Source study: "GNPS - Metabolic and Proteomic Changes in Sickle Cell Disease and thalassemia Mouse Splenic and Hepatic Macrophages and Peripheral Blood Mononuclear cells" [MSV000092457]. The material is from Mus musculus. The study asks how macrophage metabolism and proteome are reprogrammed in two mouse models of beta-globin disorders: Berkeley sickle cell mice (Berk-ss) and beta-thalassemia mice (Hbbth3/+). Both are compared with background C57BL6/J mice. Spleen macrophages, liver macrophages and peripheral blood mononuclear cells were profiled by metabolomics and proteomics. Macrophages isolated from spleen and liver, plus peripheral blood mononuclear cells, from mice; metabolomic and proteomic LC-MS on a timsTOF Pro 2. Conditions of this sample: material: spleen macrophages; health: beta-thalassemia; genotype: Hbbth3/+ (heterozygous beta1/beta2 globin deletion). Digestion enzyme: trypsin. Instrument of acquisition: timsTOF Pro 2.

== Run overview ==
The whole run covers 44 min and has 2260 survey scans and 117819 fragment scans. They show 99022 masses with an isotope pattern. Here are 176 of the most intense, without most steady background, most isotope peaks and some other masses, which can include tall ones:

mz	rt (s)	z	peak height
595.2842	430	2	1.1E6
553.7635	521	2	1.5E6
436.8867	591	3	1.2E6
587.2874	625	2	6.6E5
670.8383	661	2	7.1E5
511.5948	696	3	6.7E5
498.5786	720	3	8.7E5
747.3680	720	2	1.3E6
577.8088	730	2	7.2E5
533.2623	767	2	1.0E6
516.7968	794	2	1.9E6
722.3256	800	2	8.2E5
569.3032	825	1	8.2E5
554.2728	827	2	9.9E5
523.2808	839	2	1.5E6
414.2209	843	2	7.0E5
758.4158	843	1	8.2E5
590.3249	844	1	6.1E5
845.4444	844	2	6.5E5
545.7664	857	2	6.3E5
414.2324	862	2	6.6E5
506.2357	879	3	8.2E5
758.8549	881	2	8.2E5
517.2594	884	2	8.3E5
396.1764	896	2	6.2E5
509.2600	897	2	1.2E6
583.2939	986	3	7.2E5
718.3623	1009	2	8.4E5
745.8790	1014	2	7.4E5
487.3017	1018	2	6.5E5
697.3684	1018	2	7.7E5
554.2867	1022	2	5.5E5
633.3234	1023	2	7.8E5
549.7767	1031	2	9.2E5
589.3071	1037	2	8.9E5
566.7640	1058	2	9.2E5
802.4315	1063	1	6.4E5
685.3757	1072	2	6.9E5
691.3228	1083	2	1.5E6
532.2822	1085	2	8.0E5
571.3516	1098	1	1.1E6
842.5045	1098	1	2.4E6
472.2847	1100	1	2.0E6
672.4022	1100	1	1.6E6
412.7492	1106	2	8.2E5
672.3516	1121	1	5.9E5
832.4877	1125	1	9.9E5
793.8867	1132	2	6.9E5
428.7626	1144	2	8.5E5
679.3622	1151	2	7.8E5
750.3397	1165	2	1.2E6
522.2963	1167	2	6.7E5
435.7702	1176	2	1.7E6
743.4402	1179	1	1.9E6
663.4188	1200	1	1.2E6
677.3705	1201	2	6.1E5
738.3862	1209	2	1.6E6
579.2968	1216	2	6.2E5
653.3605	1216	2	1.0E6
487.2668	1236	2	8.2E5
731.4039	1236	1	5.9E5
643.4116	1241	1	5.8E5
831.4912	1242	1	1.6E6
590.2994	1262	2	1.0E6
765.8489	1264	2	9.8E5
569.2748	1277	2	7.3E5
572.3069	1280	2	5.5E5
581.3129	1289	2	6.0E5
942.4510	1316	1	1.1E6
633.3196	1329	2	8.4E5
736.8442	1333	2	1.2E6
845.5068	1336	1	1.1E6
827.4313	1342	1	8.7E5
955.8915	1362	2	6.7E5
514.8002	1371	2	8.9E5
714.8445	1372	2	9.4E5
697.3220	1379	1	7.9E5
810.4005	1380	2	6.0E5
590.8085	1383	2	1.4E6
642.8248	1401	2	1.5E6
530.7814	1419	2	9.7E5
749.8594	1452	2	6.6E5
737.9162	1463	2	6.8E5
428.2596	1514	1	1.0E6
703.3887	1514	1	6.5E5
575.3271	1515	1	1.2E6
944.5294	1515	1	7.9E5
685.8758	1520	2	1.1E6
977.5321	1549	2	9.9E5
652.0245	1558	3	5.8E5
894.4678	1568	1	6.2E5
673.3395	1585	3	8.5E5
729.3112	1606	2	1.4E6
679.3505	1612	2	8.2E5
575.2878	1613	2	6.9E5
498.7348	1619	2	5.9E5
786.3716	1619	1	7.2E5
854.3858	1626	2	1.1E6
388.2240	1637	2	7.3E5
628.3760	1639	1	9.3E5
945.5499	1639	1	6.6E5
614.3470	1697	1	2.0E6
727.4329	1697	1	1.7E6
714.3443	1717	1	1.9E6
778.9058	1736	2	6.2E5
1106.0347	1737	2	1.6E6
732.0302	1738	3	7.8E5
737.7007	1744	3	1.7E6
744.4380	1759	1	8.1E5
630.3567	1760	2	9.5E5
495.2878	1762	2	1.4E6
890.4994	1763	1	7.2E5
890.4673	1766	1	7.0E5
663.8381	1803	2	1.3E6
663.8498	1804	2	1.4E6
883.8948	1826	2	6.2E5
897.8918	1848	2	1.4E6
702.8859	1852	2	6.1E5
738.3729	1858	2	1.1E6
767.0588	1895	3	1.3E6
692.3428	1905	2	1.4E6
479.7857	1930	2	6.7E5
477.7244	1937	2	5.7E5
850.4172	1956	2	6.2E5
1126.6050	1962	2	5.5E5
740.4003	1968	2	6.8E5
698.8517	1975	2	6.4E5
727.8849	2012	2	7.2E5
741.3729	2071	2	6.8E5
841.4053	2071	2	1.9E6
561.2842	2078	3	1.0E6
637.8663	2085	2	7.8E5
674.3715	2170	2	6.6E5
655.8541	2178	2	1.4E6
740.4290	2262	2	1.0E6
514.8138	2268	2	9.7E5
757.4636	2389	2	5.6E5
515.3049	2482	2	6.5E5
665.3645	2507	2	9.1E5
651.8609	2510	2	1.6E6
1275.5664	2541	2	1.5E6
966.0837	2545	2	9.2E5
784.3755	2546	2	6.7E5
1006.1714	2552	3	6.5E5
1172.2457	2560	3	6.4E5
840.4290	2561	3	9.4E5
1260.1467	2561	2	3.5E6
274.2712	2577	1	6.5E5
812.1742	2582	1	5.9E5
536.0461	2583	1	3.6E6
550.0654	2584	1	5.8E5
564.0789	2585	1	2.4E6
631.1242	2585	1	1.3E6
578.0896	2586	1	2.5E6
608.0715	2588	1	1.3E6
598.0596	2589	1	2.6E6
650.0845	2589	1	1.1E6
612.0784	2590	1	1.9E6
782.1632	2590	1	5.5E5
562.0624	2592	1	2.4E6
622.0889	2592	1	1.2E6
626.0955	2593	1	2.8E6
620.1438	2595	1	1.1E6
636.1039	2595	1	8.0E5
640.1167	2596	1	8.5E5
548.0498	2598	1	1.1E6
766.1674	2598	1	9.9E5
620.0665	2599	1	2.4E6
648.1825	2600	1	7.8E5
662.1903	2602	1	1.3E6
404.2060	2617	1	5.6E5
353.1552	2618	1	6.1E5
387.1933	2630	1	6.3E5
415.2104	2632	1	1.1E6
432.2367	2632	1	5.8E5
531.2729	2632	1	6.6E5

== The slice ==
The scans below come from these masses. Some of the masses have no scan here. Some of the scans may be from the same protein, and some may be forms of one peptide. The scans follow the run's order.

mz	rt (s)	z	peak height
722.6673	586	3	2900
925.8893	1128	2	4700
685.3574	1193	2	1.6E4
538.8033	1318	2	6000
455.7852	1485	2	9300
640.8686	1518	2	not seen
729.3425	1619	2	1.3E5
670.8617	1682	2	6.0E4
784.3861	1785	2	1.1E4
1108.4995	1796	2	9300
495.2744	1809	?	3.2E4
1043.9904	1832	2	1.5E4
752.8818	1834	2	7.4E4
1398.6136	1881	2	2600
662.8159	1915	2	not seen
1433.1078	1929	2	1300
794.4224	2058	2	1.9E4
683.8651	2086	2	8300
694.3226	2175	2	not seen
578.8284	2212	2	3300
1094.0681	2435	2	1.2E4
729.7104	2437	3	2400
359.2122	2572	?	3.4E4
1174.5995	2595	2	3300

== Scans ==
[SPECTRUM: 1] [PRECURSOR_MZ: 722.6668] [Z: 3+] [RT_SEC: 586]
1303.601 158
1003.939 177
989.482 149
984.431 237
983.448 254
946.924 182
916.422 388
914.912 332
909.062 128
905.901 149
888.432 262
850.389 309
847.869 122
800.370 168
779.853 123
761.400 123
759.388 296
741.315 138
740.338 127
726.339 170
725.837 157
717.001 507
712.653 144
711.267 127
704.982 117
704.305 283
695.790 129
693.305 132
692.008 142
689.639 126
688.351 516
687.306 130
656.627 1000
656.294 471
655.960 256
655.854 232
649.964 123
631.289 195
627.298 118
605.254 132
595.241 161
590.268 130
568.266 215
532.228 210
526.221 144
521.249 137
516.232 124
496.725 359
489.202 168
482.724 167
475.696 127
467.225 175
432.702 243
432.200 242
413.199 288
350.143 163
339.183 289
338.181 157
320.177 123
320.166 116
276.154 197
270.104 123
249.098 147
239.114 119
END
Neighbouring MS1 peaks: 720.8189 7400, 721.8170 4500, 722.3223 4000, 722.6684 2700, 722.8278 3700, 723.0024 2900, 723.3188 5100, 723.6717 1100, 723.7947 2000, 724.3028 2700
First choice: VTHETSAHEGQTEAPSIDEK
P(correct): 99%
From: Ubiquitin carboxyl-terminal hydrolase isozyme L3 (Uchl3, Q9JKB1) (or a close relative)
Peak identities:
276.154	y2
320.177	b3-18
338.181	b3
432.200	b8^2
432.702	b8^2 M+1
467.225	b4
496.725	b9^2
516.232	b10-18^2
568.266	b5
655.960	y18^3
656.294	y18^3 M+1
656.627	y18^3 M+2
688.351	y6
695.790	b13-17^2
704.305	b13^2
717.001	precursor-17^3
726.339	b7
759.388	y7
779.853	b15-17^2
850.389	y16^2
888.432	y8
905.901	y17-18^2
914.912	y17^2
983.448	y18^2
989.482	y9
1303.601	y12

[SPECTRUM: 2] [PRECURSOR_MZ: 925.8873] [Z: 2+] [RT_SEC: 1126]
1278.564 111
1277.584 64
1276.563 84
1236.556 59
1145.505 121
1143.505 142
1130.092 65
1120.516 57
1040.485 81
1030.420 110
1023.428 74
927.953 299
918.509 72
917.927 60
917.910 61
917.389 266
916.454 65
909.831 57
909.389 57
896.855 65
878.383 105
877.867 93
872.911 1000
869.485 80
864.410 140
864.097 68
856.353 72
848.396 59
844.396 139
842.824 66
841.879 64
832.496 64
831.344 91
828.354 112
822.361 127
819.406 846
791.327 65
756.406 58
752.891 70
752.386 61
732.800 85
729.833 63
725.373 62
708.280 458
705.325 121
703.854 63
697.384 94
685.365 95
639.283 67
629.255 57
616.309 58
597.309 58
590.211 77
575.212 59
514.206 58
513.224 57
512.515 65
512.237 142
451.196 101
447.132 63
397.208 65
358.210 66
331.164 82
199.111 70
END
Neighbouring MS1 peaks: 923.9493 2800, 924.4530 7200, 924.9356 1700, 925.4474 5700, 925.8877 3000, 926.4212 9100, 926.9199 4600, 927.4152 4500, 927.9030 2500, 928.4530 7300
First choice: C[Pyro-carbamidomethyl]TSDKPGVSDIPC[Carbamidomethyl]C[Carbamidomethyl]SGK
P(correct): 35%
Close rivals: anything else, 65%
From: 5'-nucleotidase domain-containing protein 1 (Nt5dc1, Q8C5P5), if the peptide is right
Peak identities:
451.196	y4
575.212	b5
708.280	y6
828.354	b8
1023.428	y9
1030.420	b10
1143.505	b11
1276.563	y12

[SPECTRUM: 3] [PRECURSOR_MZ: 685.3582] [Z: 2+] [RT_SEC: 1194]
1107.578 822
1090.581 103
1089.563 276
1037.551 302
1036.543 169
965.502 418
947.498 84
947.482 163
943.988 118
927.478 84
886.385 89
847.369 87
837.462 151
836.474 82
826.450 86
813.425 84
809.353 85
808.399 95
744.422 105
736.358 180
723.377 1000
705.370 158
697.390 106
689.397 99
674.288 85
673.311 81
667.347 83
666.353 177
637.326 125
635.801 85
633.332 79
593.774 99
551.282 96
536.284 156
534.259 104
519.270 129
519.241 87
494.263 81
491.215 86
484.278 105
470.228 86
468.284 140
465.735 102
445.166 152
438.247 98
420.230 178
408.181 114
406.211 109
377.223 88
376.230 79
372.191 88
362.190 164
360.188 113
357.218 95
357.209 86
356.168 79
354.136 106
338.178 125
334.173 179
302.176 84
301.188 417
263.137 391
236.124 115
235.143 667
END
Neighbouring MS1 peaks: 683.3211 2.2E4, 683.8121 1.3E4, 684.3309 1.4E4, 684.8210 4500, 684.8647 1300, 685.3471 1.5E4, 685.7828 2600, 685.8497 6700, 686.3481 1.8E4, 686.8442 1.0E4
First choice: YVAAELGLDHPGK
P(correct): 99%
From: Uridine phosphorylase 1 (Upp1, P52624)
Peak identities:
235.143	a2
263.137	b2
301.188	y3
334.173	b3
362.190	y7^2
438.247	y4
534.259	b5
666.353	y6
705.370	y7-18
723.377	y7
836.474	y8
947.498	y9-18
965.502	y9
1036.543	y10
1089.563	y11-18
1107.578	y11

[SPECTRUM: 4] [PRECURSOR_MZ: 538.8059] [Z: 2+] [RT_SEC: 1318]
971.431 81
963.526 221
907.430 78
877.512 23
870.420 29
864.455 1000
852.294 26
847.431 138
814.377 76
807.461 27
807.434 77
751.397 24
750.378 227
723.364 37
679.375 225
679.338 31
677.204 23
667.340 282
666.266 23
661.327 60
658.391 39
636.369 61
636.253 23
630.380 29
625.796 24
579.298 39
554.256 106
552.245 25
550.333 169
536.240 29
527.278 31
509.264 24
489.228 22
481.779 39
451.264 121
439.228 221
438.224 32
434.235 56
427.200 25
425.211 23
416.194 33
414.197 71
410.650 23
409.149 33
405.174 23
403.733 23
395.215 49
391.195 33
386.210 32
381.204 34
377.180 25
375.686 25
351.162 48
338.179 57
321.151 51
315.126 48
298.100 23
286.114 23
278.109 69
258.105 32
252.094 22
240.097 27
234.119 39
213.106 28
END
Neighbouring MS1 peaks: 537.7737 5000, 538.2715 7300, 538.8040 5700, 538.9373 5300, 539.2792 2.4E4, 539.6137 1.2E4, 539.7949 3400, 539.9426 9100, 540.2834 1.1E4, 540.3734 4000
First choice: LVGQEVLYR
P(correct): 99%
From: Phospholipase A and acyltransferase 3 (Plaat3, Q8R3U1)
Peak identities:
321.151	y2-17
338.179	y2
395.215	y6-18^2
414.197	VGQE internal
434.235	y3-17
451.264	y3
527.278	b5
550.333	y4
679.375	y5
807.434	y6
847.431	y7-17
864.455	y7
963.526	y8
Probable co-eluting peptide: NFM[Oxidation]IDTYR [z=2] - b3 409.149, y3 439.228, y4 554.256, y5 667.340, y6 814.377

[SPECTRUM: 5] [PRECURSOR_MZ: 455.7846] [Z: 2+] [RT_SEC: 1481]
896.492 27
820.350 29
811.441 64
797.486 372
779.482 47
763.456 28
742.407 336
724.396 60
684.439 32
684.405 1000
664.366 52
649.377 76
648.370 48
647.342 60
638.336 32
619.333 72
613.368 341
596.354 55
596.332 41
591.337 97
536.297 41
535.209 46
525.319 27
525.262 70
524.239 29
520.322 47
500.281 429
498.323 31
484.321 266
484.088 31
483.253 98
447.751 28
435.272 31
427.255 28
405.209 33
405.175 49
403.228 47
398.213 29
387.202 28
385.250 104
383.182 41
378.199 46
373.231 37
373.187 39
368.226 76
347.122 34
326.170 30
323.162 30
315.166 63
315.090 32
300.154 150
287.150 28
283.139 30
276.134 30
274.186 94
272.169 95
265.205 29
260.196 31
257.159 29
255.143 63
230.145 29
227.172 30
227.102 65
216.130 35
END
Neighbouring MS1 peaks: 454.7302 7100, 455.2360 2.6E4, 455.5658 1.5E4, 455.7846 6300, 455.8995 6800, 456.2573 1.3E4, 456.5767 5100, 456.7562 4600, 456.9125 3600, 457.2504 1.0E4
First choice: ILAEVLPR
P(correct): 99%
From: Aldehyde dehydrogenase family 3 member B1 (Aldh3b1, Q80VQ0)
Peak identities:
227.172	b2
255.143	y2-17
272.169	y2
300.154	AEV internal
368.226	y3-17
385.250	y3
427.255	b4
484.321	y4
596.332	y5-17
613.368	y5
684.405	y6
779.482	y7-18
797.486	y7

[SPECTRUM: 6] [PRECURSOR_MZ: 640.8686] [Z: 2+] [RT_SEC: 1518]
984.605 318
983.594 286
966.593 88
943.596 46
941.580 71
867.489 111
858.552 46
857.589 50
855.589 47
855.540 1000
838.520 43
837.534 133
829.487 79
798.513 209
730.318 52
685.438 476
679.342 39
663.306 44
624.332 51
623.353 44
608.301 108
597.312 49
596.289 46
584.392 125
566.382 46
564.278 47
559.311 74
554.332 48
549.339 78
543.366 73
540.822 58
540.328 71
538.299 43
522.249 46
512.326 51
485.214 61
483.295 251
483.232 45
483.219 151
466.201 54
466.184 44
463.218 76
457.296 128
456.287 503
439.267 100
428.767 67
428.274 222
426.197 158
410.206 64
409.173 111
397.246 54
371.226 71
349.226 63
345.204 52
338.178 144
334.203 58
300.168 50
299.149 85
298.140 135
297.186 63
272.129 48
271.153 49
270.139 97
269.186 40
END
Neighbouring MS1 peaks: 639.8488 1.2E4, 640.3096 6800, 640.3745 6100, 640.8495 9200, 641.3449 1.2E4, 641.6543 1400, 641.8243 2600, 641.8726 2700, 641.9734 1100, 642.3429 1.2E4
First choice: no reliable match

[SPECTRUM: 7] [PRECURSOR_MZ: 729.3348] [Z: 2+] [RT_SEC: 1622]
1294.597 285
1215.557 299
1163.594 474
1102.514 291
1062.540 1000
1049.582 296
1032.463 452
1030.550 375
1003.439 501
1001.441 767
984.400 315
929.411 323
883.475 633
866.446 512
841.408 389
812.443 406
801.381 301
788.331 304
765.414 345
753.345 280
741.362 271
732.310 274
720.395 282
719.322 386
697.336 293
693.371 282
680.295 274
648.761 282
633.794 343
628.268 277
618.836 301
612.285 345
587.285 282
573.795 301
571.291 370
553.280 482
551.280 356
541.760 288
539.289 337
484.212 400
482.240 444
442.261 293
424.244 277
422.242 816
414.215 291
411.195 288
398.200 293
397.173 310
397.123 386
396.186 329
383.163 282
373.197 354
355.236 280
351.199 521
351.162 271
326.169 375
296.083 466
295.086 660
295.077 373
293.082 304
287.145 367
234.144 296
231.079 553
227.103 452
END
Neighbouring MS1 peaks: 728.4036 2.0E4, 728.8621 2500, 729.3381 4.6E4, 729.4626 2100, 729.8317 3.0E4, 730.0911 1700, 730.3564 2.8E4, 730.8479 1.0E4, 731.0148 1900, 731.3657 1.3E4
First choice: M[Oxidation]M[Oxidation]TPEALTEAFGK
P(correct): 99%
From: 5'-nucleotidase domain-containing protein 1 (Nt5dc1, Q8C5P5)
Peak identities:
231.079	b2-64
295.077	b2
351.199	y3
422.242	y4
551.280	y5
573.795	y11-17^2
697.336	precursor-64^2
765.414	y7
788.331	b7-18
1062.540	y10
1163.594	y11

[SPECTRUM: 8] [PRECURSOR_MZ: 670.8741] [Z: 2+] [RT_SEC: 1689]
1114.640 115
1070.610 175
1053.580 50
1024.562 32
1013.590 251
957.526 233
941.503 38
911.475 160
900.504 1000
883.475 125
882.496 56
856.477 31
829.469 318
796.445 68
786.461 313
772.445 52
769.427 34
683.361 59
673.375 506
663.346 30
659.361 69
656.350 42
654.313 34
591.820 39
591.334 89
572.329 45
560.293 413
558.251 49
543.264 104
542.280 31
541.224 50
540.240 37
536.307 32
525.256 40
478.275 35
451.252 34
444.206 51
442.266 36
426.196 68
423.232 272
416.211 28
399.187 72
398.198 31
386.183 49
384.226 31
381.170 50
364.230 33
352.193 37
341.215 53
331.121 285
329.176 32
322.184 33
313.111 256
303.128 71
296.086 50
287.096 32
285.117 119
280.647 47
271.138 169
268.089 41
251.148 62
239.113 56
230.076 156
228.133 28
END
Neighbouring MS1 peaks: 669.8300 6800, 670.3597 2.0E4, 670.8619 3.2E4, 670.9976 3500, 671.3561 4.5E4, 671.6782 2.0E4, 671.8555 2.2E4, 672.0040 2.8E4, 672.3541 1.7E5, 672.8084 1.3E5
First choice: AAQLQGLSHFLR
P(correct): 99%
From: Aldehyde dehydrogenase family 3 member B1 (Aldh3b1, Q80VQ0)
Peak identities:
271.138	b3
384.226	b4
572.329	y4
659.361	y5
769.427	b8
772.445	y6
829.469	y7
957.526	y8
1053.580	y9-17
1070.610	y9

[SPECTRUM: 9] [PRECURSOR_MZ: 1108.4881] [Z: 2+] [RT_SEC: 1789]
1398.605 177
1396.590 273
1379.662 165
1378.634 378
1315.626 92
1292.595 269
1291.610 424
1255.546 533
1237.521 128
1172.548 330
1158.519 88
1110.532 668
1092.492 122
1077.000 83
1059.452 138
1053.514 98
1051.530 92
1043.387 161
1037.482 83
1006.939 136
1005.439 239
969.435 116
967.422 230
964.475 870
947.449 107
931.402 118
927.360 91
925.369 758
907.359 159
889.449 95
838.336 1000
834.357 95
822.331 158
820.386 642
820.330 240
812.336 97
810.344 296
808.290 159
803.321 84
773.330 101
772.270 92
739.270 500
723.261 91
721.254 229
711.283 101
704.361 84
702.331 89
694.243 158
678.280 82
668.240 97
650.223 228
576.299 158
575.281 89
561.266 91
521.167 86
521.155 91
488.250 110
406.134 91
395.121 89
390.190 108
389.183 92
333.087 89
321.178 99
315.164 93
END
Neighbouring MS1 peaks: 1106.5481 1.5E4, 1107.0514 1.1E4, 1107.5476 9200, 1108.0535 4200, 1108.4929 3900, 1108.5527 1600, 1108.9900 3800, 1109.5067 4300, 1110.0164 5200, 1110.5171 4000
First choice: STGC[Carbamidomethyl]DFAVSPNLM[Oxidation]PM[Oxidation]QQIST
P(correct): 90%
From: Succinyl-CoA:3-ketoacid coenzyme A transferase 1, mitochondrial (Oxct1, Q9D0K2)
Peak identities:
333.087	GC[Carbamidomethyl]D internal
406.134	b4
521.167	b5
576.299	y5
650.223	b6-18
668.240	b6
721.254	b7-18
739.270	b7
810.344	a8
820.330	b8-18
820.386	y7
838.336	b8
907.359	b9-18
925.369	b9
967.422	y8
1291.610	y11
1378.634	y12
1396.590	b13

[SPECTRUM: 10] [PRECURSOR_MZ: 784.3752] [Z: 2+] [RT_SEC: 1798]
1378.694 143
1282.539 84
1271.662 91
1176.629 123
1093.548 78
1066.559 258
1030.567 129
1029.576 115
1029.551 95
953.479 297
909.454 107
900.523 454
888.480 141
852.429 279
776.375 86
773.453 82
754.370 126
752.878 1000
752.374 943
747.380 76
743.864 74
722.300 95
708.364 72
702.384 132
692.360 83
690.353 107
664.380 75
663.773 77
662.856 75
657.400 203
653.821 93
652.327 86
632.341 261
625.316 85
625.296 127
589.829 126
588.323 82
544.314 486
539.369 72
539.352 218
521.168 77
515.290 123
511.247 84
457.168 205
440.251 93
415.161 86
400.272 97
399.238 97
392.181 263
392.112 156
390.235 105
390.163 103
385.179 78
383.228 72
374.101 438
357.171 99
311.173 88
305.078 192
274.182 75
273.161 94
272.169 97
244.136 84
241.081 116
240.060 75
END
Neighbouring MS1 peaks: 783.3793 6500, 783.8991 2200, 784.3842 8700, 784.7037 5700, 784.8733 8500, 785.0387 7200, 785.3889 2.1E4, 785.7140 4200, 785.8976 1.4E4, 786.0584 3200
First choice: [Acetyl]-M[Oxidation]DSFEDKLQQLR
P(correct): 99%
From: Aldehyde dehydrogenase family 3 member B1 (Aldh3b1, Q80VQ0)
Peak identities:
241.081	b2-64
305.078	b2
374.101	b3-18
392.112	b3
399.238	y3-17
515.290	y8^2
521.168	b4-18
544.314	y4
632.341	y10^2
657.400	y5
752.374	precursor-64^2
752.878	precursor-64^2 M+1
900.523	y7
1029.576	y8
1176.629	y9
1378.694	y11

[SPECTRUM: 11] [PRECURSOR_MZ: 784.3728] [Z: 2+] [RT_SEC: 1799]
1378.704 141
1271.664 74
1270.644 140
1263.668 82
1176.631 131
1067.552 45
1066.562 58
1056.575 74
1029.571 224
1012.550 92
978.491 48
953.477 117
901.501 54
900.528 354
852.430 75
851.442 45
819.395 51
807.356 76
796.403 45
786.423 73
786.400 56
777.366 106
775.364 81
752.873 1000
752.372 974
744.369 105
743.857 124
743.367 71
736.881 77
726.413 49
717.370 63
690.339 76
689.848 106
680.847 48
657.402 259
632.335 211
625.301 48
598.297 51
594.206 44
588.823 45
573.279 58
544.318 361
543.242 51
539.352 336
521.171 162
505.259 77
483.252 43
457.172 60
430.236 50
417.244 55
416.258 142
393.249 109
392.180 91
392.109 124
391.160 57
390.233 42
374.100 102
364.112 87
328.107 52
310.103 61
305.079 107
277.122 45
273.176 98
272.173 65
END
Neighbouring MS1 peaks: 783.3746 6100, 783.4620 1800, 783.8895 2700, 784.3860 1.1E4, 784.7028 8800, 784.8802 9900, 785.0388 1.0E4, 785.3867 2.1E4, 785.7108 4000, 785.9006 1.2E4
The same precursor as scan 10 and at about the same time. The peaks in common include scan 10's b3, y4, y5, y7, y8, y9, y10^2 and y11.
First choice: [Acetyl]-M[Oxidation]DSFEDKLQQLR
P(correct): 99%
From: Aldehyde dehydrogenase family 3 member B1 (Aldh3b1, Q80VQ0)
Peak identities:
305.079	b2
364.112	a3
374.100	b3-18
392.109	b3
393.249	y6^2
416.258	y3
521.171	b4-18
544.318	y4
588.823	y9^2
632.335	y10^2
657.402	y5
680.847	y11-18^2
689.848	y11^2
752.372	precursor-64^2
752.873	precursor-64^2 M+1
775.364	precursor-18^2
900.528	y7
1012.550	y8-17
1029.571	y8
1176.631	y9
1263.668	y10
1378.704	y11

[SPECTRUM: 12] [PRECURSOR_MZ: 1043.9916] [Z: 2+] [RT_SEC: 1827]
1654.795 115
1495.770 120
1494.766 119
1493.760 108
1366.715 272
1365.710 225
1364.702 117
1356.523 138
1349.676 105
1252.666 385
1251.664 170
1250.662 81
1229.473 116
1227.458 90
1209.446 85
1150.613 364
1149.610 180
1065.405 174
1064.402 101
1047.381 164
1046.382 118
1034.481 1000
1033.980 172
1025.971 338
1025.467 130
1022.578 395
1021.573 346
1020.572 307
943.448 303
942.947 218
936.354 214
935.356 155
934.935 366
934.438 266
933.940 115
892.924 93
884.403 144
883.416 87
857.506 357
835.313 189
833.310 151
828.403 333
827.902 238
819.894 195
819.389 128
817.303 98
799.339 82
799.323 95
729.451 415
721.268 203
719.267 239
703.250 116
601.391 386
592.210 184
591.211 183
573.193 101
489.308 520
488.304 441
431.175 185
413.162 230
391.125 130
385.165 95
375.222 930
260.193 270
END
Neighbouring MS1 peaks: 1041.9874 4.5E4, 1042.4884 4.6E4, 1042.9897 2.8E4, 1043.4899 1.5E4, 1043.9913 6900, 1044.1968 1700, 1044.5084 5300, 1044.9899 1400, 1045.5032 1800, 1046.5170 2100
First choice: PYGC[Carbamidomethyl]NQC[Carbamidomethyl]GKAFANRSSLR selected as M+1
P(correct): 15%
Close rivals: SEM[Oxidation]EAQNQEYKMLLDIK selected as M+1, 5%; SEM[Oxidation]EAQN[Deamidated]QEYKMLLDIK, 5%; SEM[Oxidation]EAQNQ[Deamidated]EYKMLLDIK, 5%; anything else, 70%
Peak identities for the first candidate:
592.210	b5
703.250	b6-17
1021.573	y9
1022.578	y9 M+1
1034.481	precursor-18^2
1065.405	b9
1349.676	y12-17
1366.715	y12
1494.766	y13
1495.770	y13 M+1

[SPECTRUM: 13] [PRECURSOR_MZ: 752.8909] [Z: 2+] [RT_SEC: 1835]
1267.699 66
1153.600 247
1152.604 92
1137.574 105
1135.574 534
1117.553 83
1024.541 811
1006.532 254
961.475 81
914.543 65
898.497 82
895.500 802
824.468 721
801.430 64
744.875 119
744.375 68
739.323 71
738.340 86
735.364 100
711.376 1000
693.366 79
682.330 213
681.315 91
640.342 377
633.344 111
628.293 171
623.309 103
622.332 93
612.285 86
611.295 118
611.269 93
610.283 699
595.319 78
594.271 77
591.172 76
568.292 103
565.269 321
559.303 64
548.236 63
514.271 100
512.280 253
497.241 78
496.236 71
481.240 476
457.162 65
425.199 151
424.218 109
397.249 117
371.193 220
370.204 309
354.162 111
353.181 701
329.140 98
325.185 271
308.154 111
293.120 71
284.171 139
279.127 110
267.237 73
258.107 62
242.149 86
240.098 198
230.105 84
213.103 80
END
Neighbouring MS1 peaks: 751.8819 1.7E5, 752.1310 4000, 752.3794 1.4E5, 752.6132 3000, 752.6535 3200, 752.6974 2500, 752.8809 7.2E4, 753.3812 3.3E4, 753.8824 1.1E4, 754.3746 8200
First choice: [Gln->pyro-Glu]-QQLQEALAQDLHK
P(correct): 99%
From: Aldehyde dehydrogenase family 3 member B1 (Aldh3b1, Q80VQ0)
Peak identities:
240.098	b2
242.149	QL internal
258.107	QE internal
284.171	y2
325.185	a3
353.181	b3
371.193	LQE internal
397.249	y3
481.240	b4
512.280	y4
568.292	y10-17^2
610.283	b5
622.332	y5-18
623.309	y5-17
633.344	y11^2
640.342	y5
681.315	b6
693.366	y6-18
711.376	y6
744.375	precursor-17^2
744.875	precursor-17^2 M+1
824.468	y7
895.500	y8
1006.532	y9-18
1024.541	y9
1135.574	y10-17
1152.604	y10

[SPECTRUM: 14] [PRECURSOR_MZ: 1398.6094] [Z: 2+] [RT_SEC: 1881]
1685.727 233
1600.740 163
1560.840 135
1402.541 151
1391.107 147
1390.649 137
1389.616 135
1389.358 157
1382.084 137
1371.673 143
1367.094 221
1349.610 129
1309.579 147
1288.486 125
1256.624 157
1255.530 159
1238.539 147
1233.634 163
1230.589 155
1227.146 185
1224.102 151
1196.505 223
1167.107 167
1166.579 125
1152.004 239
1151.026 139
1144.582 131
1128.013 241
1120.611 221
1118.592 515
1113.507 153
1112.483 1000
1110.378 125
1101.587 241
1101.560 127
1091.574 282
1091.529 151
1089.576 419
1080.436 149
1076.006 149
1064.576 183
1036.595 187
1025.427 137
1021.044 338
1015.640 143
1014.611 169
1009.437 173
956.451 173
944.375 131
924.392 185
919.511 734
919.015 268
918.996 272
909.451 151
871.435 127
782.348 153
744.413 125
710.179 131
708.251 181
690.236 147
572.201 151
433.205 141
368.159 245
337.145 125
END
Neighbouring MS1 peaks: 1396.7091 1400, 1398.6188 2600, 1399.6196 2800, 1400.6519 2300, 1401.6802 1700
First choice: YFNAGQTC[Carbamidomethyl]VAPDYILC[Carbamidomethyl]SQEM[Oxidation]QER
P(correct): 60%
Close rivals: anything else, 40%
From: Aldehyde dehydrogenase family 3 member B1 (Aldh3b1, Q80VQ0) (or a close relative), if the peptide is right
Peak identities:
782.348	b7
1112.483	b10
1196.505	y9
1309.579	y10

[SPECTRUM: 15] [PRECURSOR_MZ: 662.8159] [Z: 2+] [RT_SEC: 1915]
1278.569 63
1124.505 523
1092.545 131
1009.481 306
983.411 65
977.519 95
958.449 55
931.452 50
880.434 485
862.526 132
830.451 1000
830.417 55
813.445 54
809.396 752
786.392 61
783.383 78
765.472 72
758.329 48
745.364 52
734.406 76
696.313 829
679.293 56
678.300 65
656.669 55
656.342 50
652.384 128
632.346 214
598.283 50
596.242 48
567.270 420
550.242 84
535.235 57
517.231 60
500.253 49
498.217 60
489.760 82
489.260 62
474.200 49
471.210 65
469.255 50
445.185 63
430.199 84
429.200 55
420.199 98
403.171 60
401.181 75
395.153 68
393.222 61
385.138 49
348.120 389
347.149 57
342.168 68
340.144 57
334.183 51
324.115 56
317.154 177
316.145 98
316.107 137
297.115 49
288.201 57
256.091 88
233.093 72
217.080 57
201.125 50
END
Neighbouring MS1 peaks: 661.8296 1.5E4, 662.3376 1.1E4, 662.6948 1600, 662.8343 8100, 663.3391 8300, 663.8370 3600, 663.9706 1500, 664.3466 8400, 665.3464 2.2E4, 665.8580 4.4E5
First choice: SLDEAIEFMNR
P(correct): 99%
From: Aldehyde dehydrogenase family 3 member B1 (Aldh3b1, Q80VQ0)
Peak identities:
201.125	b2
316.145	b3
340.144	y5-17^2
403.171	y3-17
420.199	y3
429.200	LDEA internal
445.185	b4
498.217	b5-18
550.242	y4-17
567.270	y4
678.300	y5-18
679.293	y5-17
696.313	y5
809.396	y6
880.434	y7
1009.481	y8
1124.505	y9

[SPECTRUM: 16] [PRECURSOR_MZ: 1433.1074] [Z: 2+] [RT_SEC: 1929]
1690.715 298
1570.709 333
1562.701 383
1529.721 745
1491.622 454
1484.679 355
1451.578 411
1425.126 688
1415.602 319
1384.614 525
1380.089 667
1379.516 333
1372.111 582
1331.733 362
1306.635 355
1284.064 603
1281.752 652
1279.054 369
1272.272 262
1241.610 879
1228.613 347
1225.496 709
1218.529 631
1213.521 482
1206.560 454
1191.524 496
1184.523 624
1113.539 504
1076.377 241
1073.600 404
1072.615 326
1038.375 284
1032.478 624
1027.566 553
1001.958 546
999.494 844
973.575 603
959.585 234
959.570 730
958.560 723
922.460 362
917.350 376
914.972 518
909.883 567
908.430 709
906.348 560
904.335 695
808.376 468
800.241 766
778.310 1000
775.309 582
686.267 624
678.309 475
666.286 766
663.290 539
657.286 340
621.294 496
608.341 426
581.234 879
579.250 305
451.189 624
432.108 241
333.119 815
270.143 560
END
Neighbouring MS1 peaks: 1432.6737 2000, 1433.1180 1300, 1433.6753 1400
First choice: EAQNTC[Carbamidomethyl]AMLTTFNEVDM[Oxidation]SNIQEM[Oxidation]R
P(correct): 45%
Close rivals: EAQNTC[Carbamidomethyl]AM[Oxidation]LTTFNEVDMSNIQEM[Oxidation]R, 15%; anything else, 40%
Too few site-determining ions to place the modification firmly.
From: Dihydrolipoyllysine-residue succinyltransferase component of 2-oxoglutarate dehydrogenase complex, mitochondrial (Dlst, Q9D2G2), if the peptide is right
Peak identities for the first candidate:
451.189	y3
579.250	y4
686.267	b6-18
775.309	b7
906.348	b8

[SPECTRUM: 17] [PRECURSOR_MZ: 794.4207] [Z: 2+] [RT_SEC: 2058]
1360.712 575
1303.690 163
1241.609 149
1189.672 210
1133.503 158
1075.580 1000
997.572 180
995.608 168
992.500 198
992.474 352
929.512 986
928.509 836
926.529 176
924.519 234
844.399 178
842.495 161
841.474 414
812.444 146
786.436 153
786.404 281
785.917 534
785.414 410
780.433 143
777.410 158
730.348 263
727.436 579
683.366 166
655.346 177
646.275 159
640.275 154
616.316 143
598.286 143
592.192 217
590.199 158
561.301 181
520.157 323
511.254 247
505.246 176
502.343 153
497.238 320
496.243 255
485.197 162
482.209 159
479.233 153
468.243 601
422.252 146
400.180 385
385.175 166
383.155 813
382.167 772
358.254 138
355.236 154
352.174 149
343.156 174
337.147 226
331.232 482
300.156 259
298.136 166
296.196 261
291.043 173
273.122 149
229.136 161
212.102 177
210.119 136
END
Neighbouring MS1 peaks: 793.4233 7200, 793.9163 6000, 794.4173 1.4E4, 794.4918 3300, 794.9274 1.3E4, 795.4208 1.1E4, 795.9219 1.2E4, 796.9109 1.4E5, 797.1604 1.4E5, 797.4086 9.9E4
First choice: QVGDIFSNPEAVLAK
P(correct): 99%
From: Exocyst complex component 5 (Exoc5, Q3U8A5)
Peak identities:
212.102	NP internal
300.156	EAV internal
331.232	y3
355.236	AVLA internal
382.167	b4-18
383.155	b4-17
400.180	b4
496.243	b5-17
727.436	y7
730.348	b7-17
785.414	precursor-18^2
785.917	precursor-17^2
841.474	y8
928.509	y9
929.512	y9 M+1
1075.580	y10
1303.690	y12
1360.712	y13

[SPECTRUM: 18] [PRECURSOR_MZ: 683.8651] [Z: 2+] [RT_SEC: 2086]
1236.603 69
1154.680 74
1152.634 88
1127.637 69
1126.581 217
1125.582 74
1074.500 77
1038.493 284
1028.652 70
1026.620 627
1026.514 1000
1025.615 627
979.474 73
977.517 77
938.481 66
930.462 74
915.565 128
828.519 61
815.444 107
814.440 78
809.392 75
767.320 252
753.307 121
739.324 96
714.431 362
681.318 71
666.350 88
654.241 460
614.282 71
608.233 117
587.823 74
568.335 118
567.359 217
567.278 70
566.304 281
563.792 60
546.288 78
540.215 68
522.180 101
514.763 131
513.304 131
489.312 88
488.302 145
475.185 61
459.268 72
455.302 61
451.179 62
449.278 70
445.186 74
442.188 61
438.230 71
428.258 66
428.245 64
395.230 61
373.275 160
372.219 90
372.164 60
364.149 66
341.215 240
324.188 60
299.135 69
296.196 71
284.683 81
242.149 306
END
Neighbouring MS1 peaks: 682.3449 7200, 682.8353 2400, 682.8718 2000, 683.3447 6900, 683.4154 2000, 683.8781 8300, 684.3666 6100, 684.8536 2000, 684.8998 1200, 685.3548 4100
First choice: IQVPDYYDIIK
P(correct): 99%
From: Bromodomain adjacent to zinc finger domain protein 1A (Baz1a, O88379)
Peak identities:
242.149	b2
324.188	b3-17
341.215	b3
373.275	y3
488.302	y4
654.241	PDYYD internal
767.320	PDYYDI internal
814.440	y6
1026.514	y8
1125.582	y9
1236.603	y10-17

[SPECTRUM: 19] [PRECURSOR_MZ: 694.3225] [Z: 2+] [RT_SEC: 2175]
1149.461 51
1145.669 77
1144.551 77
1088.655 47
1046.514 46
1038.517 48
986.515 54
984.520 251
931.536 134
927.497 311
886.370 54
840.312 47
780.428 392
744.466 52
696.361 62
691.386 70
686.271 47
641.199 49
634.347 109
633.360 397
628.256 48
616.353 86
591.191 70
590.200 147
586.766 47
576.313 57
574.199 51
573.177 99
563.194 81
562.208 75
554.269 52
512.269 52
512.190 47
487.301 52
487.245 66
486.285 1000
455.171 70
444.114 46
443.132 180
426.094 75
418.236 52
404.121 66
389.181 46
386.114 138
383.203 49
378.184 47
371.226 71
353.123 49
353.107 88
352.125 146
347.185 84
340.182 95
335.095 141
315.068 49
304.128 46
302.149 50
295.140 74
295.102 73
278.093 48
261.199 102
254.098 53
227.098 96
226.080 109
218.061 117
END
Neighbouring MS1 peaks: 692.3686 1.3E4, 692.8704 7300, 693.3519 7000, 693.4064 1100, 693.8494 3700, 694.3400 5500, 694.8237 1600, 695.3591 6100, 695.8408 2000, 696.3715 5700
First choice: ENC[Carbamidomethyl]GFFFPEIK
P(correct): 99%
From: 5'-nucleotidase domain-containing protein 1 (Nt5dc1, Q8C5P5)
Peak identities:
218.061	C[Carbamidomethyl]G internal
226.080	b2-18
371.226	y3-18
386.114	b3-18
404.121	b3
443.132	b4-18
444.114	b4-17
486.285	y4
590.200	b5-18
591.191	b5-17
633.360	y5
780.428	y6
927.497	y7
984.520	y8
1144.551	y9

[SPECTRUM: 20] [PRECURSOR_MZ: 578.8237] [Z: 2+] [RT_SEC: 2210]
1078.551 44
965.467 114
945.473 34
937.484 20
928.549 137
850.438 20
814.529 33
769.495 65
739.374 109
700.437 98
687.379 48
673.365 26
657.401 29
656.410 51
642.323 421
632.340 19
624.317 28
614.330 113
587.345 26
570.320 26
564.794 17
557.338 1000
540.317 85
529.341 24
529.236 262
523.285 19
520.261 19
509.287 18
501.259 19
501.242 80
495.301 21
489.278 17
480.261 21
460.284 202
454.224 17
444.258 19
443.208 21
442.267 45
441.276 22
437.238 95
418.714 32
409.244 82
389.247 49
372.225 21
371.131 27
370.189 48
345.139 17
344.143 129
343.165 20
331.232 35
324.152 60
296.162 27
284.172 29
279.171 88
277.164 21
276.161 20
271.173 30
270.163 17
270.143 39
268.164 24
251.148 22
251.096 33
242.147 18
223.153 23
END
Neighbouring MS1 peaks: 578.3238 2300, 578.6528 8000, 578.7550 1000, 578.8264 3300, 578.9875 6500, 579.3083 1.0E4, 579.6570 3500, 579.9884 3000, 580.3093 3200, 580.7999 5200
First choice: DLDLLQQALK
P(correct): 90%
From: Cell surface hyaluronidase (Cemip2, Q5FWI3)
Peak identities:
331.232	y3
344.143	b3
442.267	y4-17
570.320	b5
587.345	y5
700.437	y6
928.549	y8
Probable co-eluting peptide: DYLHLPPEIVPATLR [z=3] - y3 389.247, y4 460.284, b4 529.236, y5 557.338, b5 642.323, y6 656.410, b6 739.374, y7 769.495, b8 965.467, b9 1078.551

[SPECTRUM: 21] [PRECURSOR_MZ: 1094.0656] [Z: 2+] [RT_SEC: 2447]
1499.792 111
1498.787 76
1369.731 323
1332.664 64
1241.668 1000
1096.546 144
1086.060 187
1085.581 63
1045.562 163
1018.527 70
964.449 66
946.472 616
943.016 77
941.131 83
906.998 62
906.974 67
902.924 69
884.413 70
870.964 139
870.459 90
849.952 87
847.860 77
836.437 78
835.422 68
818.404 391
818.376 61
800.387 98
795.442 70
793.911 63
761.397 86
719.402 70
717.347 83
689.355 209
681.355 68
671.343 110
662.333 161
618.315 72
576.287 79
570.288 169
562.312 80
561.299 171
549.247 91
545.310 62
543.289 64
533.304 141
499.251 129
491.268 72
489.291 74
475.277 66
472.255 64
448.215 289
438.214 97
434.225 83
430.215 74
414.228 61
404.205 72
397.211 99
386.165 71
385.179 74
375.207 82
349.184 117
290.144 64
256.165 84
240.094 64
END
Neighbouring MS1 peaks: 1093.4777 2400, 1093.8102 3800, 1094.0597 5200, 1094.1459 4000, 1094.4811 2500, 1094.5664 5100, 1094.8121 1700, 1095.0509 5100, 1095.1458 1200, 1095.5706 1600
First choice: ASAFALQEQPVVNAVIDDATK
P(correct): 99%
From: Dihydrolipoyllysine-residue succinyltransferase component of 2-oxoglutarate dehydrogenase complex, mitochondrial (Dlst, Q9D2G2)
Peak identities:
386.165	QEQ internal
430.215	b5-18
434.225	y4
448.215	b5
499.251	LQEQ internal
533.304	a6
543.289	b6-18
549.247	y5
561.299	b6
662.333	y6
671.343	b7-18
689.355	b7
761.397	y7
800.387	b8-18
818.404	b8
870.459	y16^2
870.964	y16^2 M+1
946.472	b9
1045.562	y10
1241.668	b12
1369.731	y13
1498.787	y14
1499.792	y14 M+1

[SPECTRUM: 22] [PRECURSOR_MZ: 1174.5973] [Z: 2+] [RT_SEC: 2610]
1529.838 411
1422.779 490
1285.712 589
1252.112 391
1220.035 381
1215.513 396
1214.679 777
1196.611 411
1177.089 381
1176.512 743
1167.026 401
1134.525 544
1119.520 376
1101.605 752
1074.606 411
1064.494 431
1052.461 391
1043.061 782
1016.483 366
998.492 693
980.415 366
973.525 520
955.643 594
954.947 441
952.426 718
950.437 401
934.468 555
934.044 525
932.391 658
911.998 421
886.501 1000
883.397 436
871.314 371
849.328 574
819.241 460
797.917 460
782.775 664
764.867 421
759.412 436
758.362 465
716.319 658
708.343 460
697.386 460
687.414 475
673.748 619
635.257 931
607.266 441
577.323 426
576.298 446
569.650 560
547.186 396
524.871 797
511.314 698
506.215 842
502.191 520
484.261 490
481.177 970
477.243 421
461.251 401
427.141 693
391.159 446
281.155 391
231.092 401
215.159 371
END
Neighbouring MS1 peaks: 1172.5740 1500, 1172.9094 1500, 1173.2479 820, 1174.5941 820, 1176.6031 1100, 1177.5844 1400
First choice: SAFEAEVSEIAISQAEVDLALR
P(correct): 90%
From: Aldehyde dehydrogenase family 3 member B1 (Aldh3b1, Q80VQ0)
Peak identities:
506.215	b5
635.257	b6
716.319	b7-18
886.501	y8
932.391	b9-18
1101.605	y10
1134.525	b11
1214.679	y11
1285.712	y12

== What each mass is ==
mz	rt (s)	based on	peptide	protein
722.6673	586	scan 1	VTHETSAHEGQTEAPSIDEK	Uchl3 (or a close relative)
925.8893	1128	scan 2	C[Pyro-carbamidomethyl]TSDKPGVSDIPC[Carbamidomethyl]C[Carbamidomethyl]SGK (only a guess)	Nt5dc1, if the peptide is right
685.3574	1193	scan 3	YVAAELGLDHPGK	Upp1
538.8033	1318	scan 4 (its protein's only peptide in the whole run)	LVGQEVLYR	Plaat3 (rests on one peptide)
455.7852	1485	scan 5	ILAEVLPR	Aldh3b1
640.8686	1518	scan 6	unassigned	-
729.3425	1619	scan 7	M[Oxidation]M[Oxidation]TPEALTEAFGK	Nt5dc1
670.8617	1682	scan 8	AAQLQGLSHFLR	Aldh3b1
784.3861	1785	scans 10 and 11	[Acetyl]-M[Oxidation]DSFEDKLQQLR	Aldh3b1
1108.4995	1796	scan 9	STGC[Carbamidomethyl]DFAVSPNLM[Oxidation]PM[Oxidation]QQIST	Oxct1
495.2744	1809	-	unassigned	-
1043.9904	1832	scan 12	PYGC[Carbamidomethyl]NQC[Carbamidomethyl]GKAFANRSSLR selected as M+1 (only a guess)	-
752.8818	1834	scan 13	[Gln->pyro-Glu]-QQLQEALAQDLHK	Aldh3b1
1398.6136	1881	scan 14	YFNAGQTC[Carbamidomethyl]VAPDYILC[Carbamidomethyl]SQEM[Oxidation]QER (uncertain)	Aldh3b1 (or a close relative), if the peptide is right
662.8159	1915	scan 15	SLDEAIEFMNR	Aldh3b1
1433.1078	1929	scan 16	EAQNTC[Carbamidomethyl]AMLTTFNEVDM[Oxidation]SNIQEM[Oxidation]R (only a guess)	Dlst, if the peptide is right
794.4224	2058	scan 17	QVGDIFSNPEAVLAK	Exoc5
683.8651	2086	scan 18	IQVPDYYDIIK	Baz1a
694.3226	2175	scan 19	ENC[Carbamidomethyl]GFFFPEIK	Nt5dc1
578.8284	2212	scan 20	DLDLLQQALK	Cemip2
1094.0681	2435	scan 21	ASAFALQEQPVVNAVIDDATK	Dlst
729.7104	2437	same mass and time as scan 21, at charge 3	ASAFALQEQPVVNAVIDDATK	Dlst
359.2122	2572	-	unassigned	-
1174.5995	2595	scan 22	SAFEAEVSEIAISQAEVDLALR	Aldh3b1

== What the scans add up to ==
- Scans 5, 8, 10, 11, 13, 15 and 22: 6 peptides of Aldehyde dehydrogenase family 3 member B1 (Aldh3b1, Q80VQ0). These scans cover residues 1-12, 27-38, 42-76, 149-156 and 347-357 of its 468 residues. Scan 14 may belong here too.
- Scans 7 and 19: 2 peptides of 5'-nucleotidase domain-containing protein 1 (Nt5dc1, Q8C5P5). These scans cover residues 93-105 and 187-197 of its 467 residues. Scan 2 may belong here too.